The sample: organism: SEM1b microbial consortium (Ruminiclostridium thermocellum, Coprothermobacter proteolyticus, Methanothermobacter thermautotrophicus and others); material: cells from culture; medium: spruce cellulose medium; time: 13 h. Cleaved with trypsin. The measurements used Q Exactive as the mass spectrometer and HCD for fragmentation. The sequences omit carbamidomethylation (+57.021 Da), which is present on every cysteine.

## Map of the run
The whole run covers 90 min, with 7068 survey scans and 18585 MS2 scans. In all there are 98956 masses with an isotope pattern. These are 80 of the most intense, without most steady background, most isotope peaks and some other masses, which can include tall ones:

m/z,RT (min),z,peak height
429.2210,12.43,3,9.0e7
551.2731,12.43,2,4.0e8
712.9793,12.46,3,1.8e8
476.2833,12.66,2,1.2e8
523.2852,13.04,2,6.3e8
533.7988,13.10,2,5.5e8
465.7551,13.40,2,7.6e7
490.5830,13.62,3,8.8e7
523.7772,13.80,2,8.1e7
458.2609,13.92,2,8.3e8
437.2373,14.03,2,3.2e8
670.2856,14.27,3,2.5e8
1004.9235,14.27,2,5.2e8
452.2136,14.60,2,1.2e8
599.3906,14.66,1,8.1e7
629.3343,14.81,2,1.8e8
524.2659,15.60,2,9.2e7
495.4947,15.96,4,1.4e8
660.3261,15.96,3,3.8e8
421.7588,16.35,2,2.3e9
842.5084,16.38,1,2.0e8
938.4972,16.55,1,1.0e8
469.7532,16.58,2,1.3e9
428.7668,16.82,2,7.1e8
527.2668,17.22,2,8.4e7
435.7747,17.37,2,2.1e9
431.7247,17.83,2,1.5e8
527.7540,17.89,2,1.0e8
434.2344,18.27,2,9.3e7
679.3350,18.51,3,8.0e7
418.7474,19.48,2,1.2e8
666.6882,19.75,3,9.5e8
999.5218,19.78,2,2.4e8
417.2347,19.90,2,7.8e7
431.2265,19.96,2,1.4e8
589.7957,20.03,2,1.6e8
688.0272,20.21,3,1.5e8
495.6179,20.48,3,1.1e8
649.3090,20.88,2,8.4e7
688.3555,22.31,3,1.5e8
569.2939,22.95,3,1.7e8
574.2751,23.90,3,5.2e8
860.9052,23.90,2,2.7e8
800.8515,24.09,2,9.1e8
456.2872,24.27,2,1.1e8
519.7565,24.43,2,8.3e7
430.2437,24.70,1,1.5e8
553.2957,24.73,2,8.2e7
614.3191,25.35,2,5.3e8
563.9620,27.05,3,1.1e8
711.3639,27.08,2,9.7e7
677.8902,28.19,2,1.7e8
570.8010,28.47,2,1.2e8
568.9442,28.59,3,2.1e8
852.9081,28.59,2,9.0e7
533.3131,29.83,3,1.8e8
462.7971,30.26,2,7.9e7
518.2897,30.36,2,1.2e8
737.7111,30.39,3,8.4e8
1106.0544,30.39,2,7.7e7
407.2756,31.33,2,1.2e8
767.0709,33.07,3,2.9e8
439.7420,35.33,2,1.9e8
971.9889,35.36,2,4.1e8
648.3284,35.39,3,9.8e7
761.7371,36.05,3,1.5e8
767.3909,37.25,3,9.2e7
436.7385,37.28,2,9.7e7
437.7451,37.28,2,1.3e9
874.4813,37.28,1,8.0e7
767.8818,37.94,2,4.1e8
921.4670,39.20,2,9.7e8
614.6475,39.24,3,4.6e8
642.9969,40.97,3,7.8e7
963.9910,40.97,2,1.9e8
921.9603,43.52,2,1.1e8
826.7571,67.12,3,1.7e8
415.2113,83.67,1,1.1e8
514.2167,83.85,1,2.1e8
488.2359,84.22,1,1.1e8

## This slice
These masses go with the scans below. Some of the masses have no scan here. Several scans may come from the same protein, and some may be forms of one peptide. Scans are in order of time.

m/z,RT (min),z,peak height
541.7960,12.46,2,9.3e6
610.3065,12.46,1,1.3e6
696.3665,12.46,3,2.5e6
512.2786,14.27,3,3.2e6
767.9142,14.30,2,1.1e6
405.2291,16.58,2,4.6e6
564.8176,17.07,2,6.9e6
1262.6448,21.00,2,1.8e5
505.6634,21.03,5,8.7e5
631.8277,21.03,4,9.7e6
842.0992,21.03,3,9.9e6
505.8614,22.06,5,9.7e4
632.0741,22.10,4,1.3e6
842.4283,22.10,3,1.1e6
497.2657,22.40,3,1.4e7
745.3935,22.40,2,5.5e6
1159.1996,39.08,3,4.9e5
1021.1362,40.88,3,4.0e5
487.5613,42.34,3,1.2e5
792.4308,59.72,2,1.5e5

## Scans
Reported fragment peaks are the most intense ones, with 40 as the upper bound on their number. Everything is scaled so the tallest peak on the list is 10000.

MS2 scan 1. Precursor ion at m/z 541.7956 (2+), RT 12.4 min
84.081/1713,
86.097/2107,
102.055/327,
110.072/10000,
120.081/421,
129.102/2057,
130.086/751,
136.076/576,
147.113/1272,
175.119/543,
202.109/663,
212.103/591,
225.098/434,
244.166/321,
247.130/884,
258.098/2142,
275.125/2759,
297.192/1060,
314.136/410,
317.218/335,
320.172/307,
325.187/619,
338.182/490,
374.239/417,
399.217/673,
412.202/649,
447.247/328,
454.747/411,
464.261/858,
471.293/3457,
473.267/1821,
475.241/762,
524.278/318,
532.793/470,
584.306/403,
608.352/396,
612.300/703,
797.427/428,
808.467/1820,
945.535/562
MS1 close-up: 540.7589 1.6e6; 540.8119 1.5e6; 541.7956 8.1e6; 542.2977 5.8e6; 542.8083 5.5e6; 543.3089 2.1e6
Annotated peaks: [(147.113, "y(1)"), (317.218, "y(3)"), (374.239, "y(4)"), (471.293, "y(5)"), (608.352, "y(6)"), (808.467, "y(8)"), (945.535, "y(9)"), (473.267, "y(9)++"), (275.125, "b(2)"), (475.241, "b(4)"), (612.300, "b(5)"), (412.202, "b(8)++"), (129.102, "y(1)-H2O"), (130.086, "y(1)-NH3"), (464.261, "y(9)-H2O++"), (247.130, "a(2)"), (447.247, "a(4)"), (584.306, "a(5)"), (532.793, "p-H2O++"), (212.103, "int. PGG"), (225.098, "int. HS"), (320.172, "int. HSL-H2O"), (325.187, "int. PGGL"), (338.182, "int. HSL"), (84.081, "imm(K-NH3)"), (86.097, "imm(L/I)"), (110.072, "imm(H)")]
Assignment: HHSLHPGGLK
Match probability: 99%

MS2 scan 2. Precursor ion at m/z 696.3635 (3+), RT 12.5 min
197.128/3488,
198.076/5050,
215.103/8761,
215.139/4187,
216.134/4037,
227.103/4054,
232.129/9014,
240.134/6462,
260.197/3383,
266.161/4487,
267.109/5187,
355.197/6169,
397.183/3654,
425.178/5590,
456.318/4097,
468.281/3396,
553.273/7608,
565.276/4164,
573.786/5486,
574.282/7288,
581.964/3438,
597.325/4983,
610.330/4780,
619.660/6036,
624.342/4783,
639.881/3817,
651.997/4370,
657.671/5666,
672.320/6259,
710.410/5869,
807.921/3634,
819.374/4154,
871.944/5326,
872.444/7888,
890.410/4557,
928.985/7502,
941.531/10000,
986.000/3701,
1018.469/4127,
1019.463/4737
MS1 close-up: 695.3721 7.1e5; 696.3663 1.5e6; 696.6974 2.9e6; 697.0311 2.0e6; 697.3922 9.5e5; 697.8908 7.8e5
Annotated peaks: [(232.129, "y(2)"), (941.531, "y(8)"), (425.178, "b(4)"), (553.273, "b(5)"), (819.374, "b(7)"), (890.410, "b(8)"), (1018.469, "b(9)"), (573.786, "b(10)++"), (871.944, "b(15)++"), (215.103, "y(2)-NH3"), (672.320, "b(6)-H2O"), (565.276, "b(10)-NH3++"), (397.183, "a(4)"), (355.197, "int. KPE"), (468.281, "int. PEKL"), (597.325, "int. PEKLE"), (710.410, "int. PEKLEI"), (872.444, "b(15)++ 13C"), (1019.463, "b(9) 13C")]
Assignment: GTEHKHEAQKPEKLEINV
Match probability: 90%

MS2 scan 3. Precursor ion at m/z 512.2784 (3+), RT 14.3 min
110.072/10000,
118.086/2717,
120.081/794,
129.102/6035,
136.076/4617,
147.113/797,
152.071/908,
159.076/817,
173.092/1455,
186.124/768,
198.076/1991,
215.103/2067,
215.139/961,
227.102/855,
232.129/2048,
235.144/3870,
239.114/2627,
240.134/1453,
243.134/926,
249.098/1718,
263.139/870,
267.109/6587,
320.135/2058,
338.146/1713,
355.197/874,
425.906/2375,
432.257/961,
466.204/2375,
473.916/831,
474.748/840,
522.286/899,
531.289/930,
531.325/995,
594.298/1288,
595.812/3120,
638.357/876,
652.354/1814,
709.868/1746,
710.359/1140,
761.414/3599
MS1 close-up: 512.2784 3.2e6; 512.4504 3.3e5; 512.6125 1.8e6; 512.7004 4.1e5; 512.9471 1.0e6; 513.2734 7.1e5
Compared with scan 2, the neutral mass is about 552.26 Da lighter. Recurring here: scan 2's y(2). Shifted by that mass, divided by the ion's charge: scan 2's b(8) to 338.146 (b(3) here), b(9) to 466.204 (b(4) here), b(15)++ to 595.812 (b(10)++ here).
Annotated peaks: [(118.086, "y(1)"), (232.129, "y(2)"), (267.109, "b(2)"), (338.146, "b(3)"), (466.204, "b(4)"), (594.298, "b(5)"), (474.748, "b(8)++"), (531.289, "b(9)++"), (595.812, "b(10)++"), (652.354, "b(11)++"), (215.103, "y(2)-NH3"), (249.098, "b(2)-H2O"), (320.135, "b(3)-H2O"), (522.286, "b(9)-H2O++"), (239.114, "a(2)"), (215.139, "int. LE-CO"), (227.102, "int. PE"), (243.134, "int. LE"), (355.197, "int. KPE"), (110.072, "imm(H)")]
Assignment: HEAQKPEKLEINV
Match probability: 99%

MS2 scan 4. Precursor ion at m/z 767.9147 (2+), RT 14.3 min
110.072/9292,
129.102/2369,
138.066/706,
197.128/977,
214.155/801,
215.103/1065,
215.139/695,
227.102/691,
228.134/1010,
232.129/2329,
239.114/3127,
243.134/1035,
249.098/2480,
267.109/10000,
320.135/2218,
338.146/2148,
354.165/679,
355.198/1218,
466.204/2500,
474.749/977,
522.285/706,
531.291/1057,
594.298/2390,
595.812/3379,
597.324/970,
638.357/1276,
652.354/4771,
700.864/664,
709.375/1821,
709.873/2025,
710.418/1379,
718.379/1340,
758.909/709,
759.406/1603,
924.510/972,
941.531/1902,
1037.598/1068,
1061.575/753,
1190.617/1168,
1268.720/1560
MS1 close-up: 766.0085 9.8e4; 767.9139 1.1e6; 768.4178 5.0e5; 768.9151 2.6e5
Same neutral mass as scan 3, at another charge and at about the same time. The peaks in common include scan 3's b(3), b(4), b(5), b(8)++, b(9)++, b(10)++, b(11)++ and y(2).
Annotated peaks: [(232.129, "y(2)"), (941.531, "y(8)"), (1268.720, "y(11)"), (267.109, "b(2)"), (338.146, "b(3)"), (466.204, "b(4)"), (594.298, "b(5)"), (474.749, "b(8)++"), (1061.575, "b(9)"), (531.291, "b(9)++"), (1190.617, "b(10)"), (595.812, "b(10)++"), (652.354, "b(11)++"), (709.375, "b(12)++"), (215.103, "y(2)-NH3"), (924.510, "y(8)-NH3"), (249.098, "b(2)-H2O"), (320.135, "b(3)-H2O"), (522.285, "b(9)-H2O++"), (700.864, "b(12)-NH3++"), (239.114, "a(2)"), (758.909, "p-H2O++"), (759.406, "p-NH3++"), (215.139, "int. LE-CO"), (227.102, "int. PE"), (228.134, "int. IN"), (243.134, "int. LE"), (355.198, "int. KPE"), (597.324, "int. PEKLE"), (110.072, "imm(H)"), (709.873, "b(12)++ 13C")]
Assignment: HEAQKPEKLEINV
Match probability: 99%

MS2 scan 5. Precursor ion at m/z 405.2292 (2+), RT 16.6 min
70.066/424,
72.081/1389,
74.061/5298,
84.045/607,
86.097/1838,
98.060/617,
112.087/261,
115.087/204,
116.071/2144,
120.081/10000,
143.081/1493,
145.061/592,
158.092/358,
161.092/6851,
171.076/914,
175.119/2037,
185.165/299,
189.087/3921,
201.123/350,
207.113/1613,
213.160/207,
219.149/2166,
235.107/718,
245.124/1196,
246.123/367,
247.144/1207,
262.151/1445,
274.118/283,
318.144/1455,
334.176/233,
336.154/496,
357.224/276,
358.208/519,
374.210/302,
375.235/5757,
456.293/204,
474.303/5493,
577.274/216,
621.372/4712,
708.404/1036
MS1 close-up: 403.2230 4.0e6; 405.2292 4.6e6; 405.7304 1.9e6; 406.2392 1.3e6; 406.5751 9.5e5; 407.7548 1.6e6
Annotated peaks: [(175.119, "y(1)"), (262.151, "y(2)"), (375.235, "y(3)"), (474.303, "y(4)"), (621.372, "y(5)"), (708.404, "y(6)"), (189.087, "b(2)"), (336.154, "b(3)"), (158.092, "y(1)-NH3"), (245.124, "y(2)-NH3"), (357.224, "y(3)-H2O"), (358.208, "y(3)-NH3"), (456.293, "y(4)-H2O"), (171.076, "b(2)-H2O"), (318.144, "b(3)-H2O"), (74.061, "a(1)"), (161.092, "a(2)"), (185.165, "int. VI-CO"), (201.123, "int. IS"), (207.113, "int. SF-CO"), (213.160, "int. VI"), (219.149, "int. FV-CO"), (235.107, "int. SF"), (247.144, "int. FV"), (334.176, "int. SFV"), (72.081, "imm(V)"), (86.097, "imm(L/I)"), (112.087, "imm(R-NH3)"), (120.081, "imm(F)")]
Assignment: TSFVISR
Match probability: 99%

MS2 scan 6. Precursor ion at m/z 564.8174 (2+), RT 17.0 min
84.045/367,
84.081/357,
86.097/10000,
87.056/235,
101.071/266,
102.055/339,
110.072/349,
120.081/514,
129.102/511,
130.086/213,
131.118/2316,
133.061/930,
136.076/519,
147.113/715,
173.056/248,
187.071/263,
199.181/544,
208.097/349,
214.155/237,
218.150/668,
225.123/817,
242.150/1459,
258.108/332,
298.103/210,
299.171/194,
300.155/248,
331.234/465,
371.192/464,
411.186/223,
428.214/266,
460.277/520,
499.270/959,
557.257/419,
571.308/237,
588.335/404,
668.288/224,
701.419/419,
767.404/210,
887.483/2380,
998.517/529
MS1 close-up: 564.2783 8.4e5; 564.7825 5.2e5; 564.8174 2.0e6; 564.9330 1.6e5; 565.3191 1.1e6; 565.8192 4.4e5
Annotated peaks: [(147.113, "y(1)"), (218.150, "y(2)"), (331.234, "y(3)"), (460.277, "y(4)"), (588.335, "y(5)"), (701.419, "y(6)"), (887.483, "y(8)"), (242.150, "b(2)"), (299.171, "b(3)"), (428.214, "b(4)"), (129.102, "y(1)-H2O"), (130.086, "y(1)-NH3"), (571.308, "y(5)-NH3"), (998.517, "y(9)-NH3"), (499.270, "y(9)-H2O++"), (225.123, "b(2)-NH3"), (411.186, "b(4)-NH3"), (214.155, "a(2)"), (187.071, "int. GE"), (258.108, "int. QE"), (300.155, "int. GEL"), (371.192, "int. ELQ"), (84.045, "imm(E-H2O)"), (84.081, "imm(K-NH3)"), (86.097, "imm(L/I)"), (101.071, "imm(Q)"), (102.055, "imm(E)")]
Assignment: IQGELQEIAK
Match probability: 99%

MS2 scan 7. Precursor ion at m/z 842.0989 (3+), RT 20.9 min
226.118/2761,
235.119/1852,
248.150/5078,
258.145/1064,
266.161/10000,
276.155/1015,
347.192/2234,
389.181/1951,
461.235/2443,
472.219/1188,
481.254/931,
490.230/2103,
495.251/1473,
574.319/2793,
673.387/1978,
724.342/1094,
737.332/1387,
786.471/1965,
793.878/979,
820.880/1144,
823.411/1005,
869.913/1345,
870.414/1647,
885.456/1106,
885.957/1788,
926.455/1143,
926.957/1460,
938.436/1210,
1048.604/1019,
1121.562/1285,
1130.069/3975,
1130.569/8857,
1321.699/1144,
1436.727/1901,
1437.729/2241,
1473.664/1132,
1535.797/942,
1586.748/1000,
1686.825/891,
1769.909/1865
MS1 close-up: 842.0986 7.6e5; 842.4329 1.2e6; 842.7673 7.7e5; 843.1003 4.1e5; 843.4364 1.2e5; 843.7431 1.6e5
Annotated peaks: [(276.155, "y(2)"), (347.192, "y(3)"), (461.235, "y(4)"), (574.319, "y(5)"), (673.387, "y(6)"), (786.471, "y(7)"), (1048.604, "y(9)"), (1321.699, "y(12)"), (1436.727, "y(13)"), (1535.797, "y(14)"), (1769.909, "y(16)"), (885.456, "y(16)++"), (1130.069, "y(20)++"), (266.161, "b(2)"), (495.251, "b(8)++"), (869.913, "b(15)++"), (926.455, "b(16)++"), (258.145, "y(2)-H2O"), (1121.562, "y(20)-NH3++"), (248.150, "b(2)-H2O"), (226.118, "int. PQ"), (235.119, "int. PH"), (389.181, "int. PQY"), (490.230, "int. PQYT"), (724.342, "int. PQYTPH"), (870.414, "b(15)++ 13C"), (885.957, "y(16)++ 13C"), (926.957, "b(16)++ 13C"), (1130.569, "y(20)++ 13C"), (1437.729, "y(13) 13C")]
Assignment: HKPQYTPHVDTGDYVIVLNAEK
Match probability: 99%

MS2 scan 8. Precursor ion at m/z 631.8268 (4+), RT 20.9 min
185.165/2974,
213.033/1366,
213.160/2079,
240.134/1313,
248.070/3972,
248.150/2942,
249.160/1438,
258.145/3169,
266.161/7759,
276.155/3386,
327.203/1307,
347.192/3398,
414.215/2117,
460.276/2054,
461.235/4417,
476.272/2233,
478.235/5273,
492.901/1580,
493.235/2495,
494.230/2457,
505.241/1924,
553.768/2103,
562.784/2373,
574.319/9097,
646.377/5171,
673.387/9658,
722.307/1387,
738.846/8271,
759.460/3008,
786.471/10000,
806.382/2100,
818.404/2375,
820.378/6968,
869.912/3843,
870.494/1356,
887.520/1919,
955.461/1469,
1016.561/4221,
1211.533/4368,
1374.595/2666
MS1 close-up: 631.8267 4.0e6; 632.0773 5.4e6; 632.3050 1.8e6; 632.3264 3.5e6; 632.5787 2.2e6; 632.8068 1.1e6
Same neutral mass as scan 7, in a different charge state and at about the same time. Shared peaks include scan 7's b(2), b(15)++, y(2), y(3), y(4), y(5), y(6) and y(7).
Annotated peaks: [(276.155, "y(2)"), (347.192, "y(3)"), (461.235, "y(4)"), (574.319, "y(5)"), (673.387, "y(6)"), (786.471, "y(7)"), (266.161, "b(2)"), (738.846, "b(13)++"), (492.901, "b(13)+++"), (820.378, "b(14)++"), (869.912, "b(15)++"), (258.145, "y(2)-H2O"), (248.150, "b(2)-H2O"), (185.165, "int. VI-CO"), (213.160, "int. VI"), (327.203, "int. VLN"), (493.235, "b(13)+++ 13C")]
Assignment: HKPQYTPHVDTGDYVIVLNAEK
Match probability: 90%

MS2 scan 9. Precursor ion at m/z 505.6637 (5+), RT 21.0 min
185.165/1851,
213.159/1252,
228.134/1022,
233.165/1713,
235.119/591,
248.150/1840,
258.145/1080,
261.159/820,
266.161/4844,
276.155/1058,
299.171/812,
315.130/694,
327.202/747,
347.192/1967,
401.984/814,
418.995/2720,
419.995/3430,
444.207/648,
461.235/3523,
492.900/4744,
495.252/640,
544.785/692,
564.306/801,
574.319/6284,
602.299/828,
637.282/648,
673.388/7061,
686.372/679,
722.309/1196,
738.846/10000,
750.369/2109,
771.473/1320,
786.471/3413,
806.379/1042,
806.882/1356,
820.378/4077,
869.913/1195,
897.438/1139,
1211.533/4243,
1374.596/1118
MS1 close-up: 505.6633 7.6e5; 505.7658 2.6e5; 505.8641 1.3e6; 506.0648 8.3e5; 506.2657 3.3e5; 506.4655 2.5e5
Same neutral mass as scan 8, at another charge and at about the same time. Recurring here: that scan's b(14)++, b(15)++, y(2), y(3), y(4), y(5), y(6) and y(7).
Annotated peaks: [(276.155, "y(2)"), (347.192, "y(3)"), (461.235, "y(4)"), (574.319, "y(5)"), (673.388, "y(6)"), (786.471, "y(7)"), (266.161, "b(2)"), (495.252, "b(8)++"), (544.785, "b(9)++"), (602.299, "b(10)++"), (738.846, "b(13)++"), (492.900, "b(13)+++"), (820.378, "b(14)++"), (869.913, "b(15)++"), (258.145, "y(2)-H2O"), (444.207, "y(4)-NH3"), (248.150, "b(2)-H2O"), (185.165, "int. VI-CO"), (213.159, "int. VI"), (228.134, "int. LN"), (235.119, "int. PH"), (299.171, "int. LNA"), (315.130, "int. NAE"), (327.202, "int. VLN")]
Assignment: HKPQYTPHVDTGDYVIVLNAEK
Match probability: 99%

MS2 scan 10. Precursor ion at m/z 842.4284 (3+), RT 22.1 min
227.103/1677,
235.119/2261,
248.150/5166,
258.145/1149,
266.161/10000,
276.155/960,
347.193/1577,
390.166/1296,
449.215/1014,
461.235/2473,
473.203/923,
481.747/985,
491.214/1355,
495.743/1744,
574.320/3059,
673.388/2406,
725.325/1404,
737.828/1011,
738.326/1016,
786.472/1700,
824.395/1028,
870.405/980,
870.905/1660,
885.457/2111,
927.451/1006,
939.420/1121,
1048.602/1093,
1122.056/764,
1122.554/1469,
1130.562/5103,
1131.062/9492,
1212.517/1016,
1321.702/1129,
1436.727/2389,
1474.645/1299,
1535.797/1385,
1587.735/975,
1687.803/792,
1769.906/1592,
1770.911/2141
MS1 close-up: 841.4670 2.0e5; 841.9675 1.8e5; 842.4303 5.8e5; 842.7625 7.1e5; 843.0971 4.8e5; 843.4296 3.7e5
Compared with scan 9, this peptide measures about 0.98 Da heavier. Shared peaks include that scan's b(2), y(2), y(3), y(4), y(5), y(6) and y(7). Shifted by that mass, divided by the ion's charge: that scan's b(8)++ to 495.743, b(15)++ to 870.405.
Annotated peaks: [(276.155, "y(2)"), (347.193, "y(3)"), (461.235, "y(4)"), (574.320, "y(5)"), (673.388, "y(6)"), (786.472, "y(7)"), (1048.602, "y(9)"), (1321.702, "y(12)"), (1436.727, "y(13)"), (1535.797, "y(14)"), (1769.906, "y(16)"), (885.457, "y(16)++"), (1130.562, "y(20)++"), (266.161, "b(2)"), (495.743, "b(8)++"), (870.405, "b(15)++"), (258.145, "y(2)-H2O"), (1122.056, "y(20)-NH3++"), (248.150, "b(2)-H2O"), (227.103, "int. PQ(deam)"), (235.119, "int. PH"), (390.166, "int. PQ(deam)Y"), (449.215, "int. PHVD"), (491.214, "int. PQ(deam)YT"), (725.325, "int. PQ(deam)YTPH"), (870.905, "b(15)++ 13C"), (1122.554, "y(20)-NH3++ 13C"), (1131.062, "y(20)++ 13C"), (1770.911, "y(16) 13C")]
Assignment: HKPQ(deam)YTPHVDTGDYVIVLNAEK
Match probability: 95%

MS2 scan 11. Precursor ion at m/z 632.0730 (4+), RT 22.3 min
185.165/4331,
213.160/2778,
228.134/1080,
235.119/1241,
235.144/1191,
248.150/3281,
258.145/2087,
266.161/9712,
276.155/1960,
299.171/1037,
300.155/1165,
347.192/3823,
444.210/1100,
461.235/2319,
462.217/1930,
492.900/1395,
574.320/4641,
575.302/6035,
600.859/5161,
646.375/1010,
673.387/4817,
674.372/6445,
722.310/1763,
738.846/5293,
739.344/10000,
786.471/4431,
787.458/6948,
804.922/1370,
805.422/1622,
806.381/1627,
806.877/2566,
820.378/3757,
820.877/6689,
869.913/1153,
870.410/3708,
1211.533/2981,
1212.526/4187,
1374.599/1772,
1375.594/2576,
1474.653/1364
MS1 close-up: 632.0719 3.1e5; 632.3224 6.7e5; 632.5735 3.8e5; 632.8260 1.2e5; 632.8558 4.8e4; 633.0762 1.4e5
Annotated peaks: [(276.155, "y(2)"), (347.192, "y(3)"), (461.235, "y(4)"), (574.320, "y(5)"), (673.387, "y(6)"), (786.471, "y(7)"), (266.161, "b(2)"), (739.344, "b(13)++"), (820.877, "b(14)++"), (870.410, "b(15)++"), (258.145, "y(2)-H2O"), (444.210, "y(4)-NH3"), (248.150, "b(2)-H2O"), (185.165, "int. VI-CO"), (213.160, "int. VI"), (228.134, "int. LN"), (235.119, "int. PH"), (299.171, "int. LNA")]
Assignment: HKPQ(deam)YTPHVDTGDYVIVLNAEK
Match probability: 30%
Other possibilities: HKPQYTPHVDTGDYVIVLN(deam)AEK (prob. 25%); HKPQYTPHVDTGDYVIVLNAEK selected as M+1 (prob. 20%)

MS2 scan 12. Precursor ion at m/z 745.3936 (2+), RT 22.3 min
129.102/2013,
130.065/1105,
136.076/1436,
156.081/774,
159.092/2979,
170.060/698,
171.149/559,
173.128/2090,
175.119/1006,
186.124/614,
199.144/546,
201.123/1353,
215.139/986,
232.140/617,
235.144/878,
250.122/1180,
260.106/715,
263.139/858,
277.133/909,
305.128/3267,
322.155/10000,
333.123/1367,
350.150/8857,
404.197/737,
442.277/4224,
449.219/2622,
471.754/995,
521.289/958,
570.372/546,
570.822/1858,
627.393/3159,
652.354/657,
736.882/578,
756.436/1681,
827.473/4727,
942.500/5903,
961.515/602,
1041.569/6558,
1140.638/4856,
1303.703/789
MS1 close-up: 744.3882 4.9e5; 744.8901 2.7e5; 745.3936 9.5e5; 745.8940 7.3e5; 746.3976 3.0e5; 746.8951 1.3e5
Annotated peaks: [(175.119, "y(1)"), (232.140, "y(2)"), (442.277, "y(4)"), (570.372, "y(5)"), (627.393, "y(6)"), (756.436, "y(7)"), (827.473, "y(8)"), (942.500, "y(9)"), (471.754, "y(9)++"), (1041.569, "y(10)"), (521.289, "y(10)++"), (1140.638, "y(11)"), (570.822, "y(11)++"), (1303.703, "y(12)"), (652.354, "y(12)++"), (350.150, "b(2)"), (449.219, "b(3)"), (322.155, "a(2)"), (736.882, "p-NH3++"), (171.149, "int. VV-CO"), (186.124, "int. GK"), (199.144, "int. VV"), (235.144, "int. YV-CO"), (263.139, "int. YV"), (136.076, "imm(Y)"), (159.092, "imm(W)")]
Assignment: WYVVDAEGKPLGR
Match probability: 99%

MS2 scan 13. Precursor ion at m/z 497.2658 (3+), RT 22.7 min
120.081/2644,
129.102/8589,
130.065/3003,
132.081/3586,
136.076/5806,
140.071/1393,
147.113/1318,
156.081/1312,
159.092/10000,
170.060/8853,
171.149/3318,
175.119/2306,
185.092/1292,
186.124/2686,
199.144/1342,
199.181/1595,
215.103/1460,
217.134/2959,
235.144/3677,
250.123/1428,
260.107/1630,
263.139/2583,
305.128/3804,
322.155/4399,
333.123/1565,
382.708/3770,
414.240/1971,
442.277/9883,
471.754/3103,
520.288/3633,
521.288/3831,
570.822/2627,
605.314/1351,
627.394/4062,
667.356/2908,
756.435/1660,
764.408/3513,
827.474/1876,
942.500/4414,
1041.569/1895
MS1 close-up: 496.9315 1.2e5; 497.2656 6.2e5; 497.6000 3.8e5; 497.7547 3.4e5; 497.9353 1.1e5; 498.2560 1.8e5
Same neutral mass as scan 12, in a different charge state and at about the same time. Shared peaks include that scan's y(6), y(7), y(8), y(9), y(9)++, y(10), y(10)++ and y(11)++.
Annotated peaks: [(175.119, "y(1)"), (442.277, "y(4)"), (627.394, "y(6)"), (756.435, "y(7)"), (827.474, "y(8)"), (414.240, "y(8)++"), (942.500, "y(9)"), (471.754, "y(9)++"), (1041.569, "y(10)"), (521.288, "y(10)++"), (570.822, "y(11)++"), (322.155, "a(2)"), (171.149, "int. VV-CO"), (186.124, "int. GK"), (199.144, "int. VV"), (215.103, "int. VD"), (235.144, "int. YV-CO"), (263.139, "int. YV"), (136.076, "imm(Y)"), (159.092, "imm(W)")]
Assignment: WYVVDAEGKPLGR
Match probability: 99%

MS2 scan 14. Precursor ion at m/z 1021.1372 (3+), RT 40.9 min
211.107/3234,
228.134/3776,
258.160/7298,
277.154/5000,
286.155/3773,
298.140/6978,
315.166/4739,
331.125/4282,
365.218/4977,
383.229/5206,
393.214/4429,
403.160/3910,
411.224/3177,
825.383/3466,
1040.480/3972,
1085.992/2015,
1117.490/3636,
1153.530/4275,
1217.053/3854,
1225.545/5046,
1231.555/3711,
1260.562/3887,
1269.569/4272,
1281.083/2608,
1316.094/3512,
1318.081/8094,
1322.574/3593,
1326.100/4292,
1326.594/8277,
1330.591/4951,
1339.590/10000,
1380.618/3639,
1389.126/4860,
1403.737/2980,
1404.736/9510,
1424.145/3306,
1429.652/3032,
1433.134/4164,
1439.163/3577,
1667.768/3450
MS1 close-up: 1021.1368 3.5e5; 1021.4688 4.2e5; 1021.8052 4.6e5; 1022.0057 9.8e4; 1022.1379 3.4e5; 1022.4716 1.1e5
Annotated peaks: -
Assignment: unidentified

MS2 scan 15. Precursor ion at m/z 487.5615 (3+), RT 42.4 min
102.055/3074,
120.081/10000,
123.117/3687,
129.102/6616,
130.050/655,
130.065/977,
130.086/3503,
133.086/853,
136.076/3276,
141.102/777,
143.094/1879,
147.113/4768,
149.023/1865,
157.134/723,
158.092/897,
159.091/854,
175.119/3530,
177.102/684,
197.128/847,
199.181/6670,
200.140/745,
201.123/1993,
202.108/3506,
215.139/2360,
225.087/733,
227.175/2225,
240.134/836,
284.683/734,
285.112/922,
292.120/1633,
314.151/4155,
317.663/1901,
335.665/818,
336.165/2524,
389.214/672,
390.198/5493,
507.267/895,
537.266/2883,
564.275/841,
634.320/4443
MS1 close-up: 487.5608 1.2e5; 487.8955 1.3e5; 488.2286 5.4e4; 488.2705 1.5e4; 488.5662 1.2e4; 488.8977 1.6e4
Annotated peaks: -
Assignment: unassigned

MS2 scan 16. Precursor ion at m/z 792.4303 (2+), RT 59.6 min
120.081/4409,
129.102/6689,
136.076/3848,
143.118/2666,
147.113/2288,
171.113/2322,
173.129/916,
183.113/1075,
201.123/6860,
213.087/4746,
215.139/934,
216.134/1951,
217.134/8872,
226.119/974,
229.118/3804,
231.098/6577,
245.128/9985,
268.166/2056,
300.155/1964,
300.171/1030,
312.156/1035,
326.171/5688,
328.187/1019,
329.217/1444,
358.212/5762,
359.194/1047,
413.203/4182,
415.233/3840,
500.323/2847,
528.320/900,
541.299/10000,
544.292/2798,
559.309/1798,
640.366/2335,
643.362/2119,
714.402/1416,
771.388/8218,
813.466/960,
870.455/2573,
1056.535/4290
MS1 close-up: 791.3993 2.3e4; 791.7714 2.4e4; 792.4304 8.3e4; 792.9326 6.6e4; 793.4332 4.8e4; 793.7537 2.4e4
Annotated peaks: [(231.098, "y(2)"), (359.194, "y(3)"), (559.309, "y(5)"), (771.388, "y(7)"), (870.455, "y(8)"), (1056.535, "y(9)"), (171.113, "b(2)"), (268.166, "b(3)"), (415.233, "b(4)"), (528.320, "b(5)"), (714.402, "b(6)"), (813.466, "b(7)"), (213.087, "y(2)-H2O"), (541.299, "y(5)-H2O"), (143.118, "a(2)"), (500.323, "a(5)"), (173.129, "int. IS-CO"), (183.113, "int. IS-H2O"), (201.123, "int. IS"), (216.134, "int. SK"), (217.134, "int. PF-CO"), (229.118, "int. DI"), (245.128, "int. PF"), (300.171, "int. LW"), (312.156, "int. VPD"), (326.171, "int. PDI"), (329.217, "int. ISK"), (358.212, "int. LPF"), (413.203, "int. PDIS"), (544.292, "int. PFLW"), (643.362, "int. PFLWV"), (120.081, "imm(F)")]
Assignment: GLPFLWVPDISKPD
Match probability: 99%

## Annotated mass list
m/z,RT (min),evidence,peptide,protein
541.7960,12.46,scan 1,HHSLHPGGLK,rplM
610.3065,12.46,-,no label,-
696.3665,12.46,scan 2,GTEHKHEAQKPEKLEINV,rplM
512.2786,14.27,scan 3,HEAQKPEKLEINV,rplM
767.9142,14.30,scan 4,HEAQKPEKLEINV,rplM
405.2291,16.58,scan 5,TSFVISR,Membrane protein OxaA 1 (B5Y9B7)
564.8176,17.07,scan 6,IQGELQEIAK,Membrane protein OxaA 1 (B5Y9B7)
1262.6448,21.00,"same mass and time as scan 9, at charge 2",HKPQYTPHVDTGDYVIVLNAEK,rplM
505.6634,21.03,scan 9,HKPQYTPHVDTGDYVIVLNAEK,rplM
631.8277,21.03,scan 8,HKPQYTPHVDTGDYVIVLNAEK,rplM
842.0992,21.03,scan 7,HKPQYTPHVDTGDYVIVLNAEK,rplM
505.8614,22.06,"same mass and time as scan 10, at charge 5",HKPQ(deam)YTPHVDTGDYVIVLNAEK,rplM
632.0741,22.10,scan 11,HKPQ(deam)YTPHVDTGDYVIVLNAEK (only a guess),"rplM, if the peptide is right"
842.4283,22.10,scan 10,HKPQ(deam)YTPHVDTGDYVIVLNAEK,rplM
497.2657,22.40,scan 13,WYVVDAEGKPLGR,rplM
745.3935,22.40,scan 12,WYVVDAEGKPLGR,rplM
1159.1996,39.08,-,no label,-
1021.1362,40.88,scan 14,no label,-
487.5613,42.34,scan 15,no label,-
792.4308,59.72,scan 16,GLPFLWVPDISKPD,Membrane protein OxaA 1 (B5Y9B7)

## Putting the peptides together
- Scans 1, 2, 3, 4, 7, 8, 9, 10, 12 and 13: 5 peptides of Large ribosomal subunit protein uL13 (rplM, A3DGC5, Acetivibrio thermocellus). These scans cover residues 16-28, 41-62, 77-86 and 128-145 of its 145 residues. Scan 11 may belong here too.
- Scans 5, 6 and 16: 3 peptides of Membrane protein OxaA 1 (COPRO5265_1046, B5Y9B7, Coprothermobacter proteolyticus). These scans cover residues 48-64 and 117-130 of its 221 residues.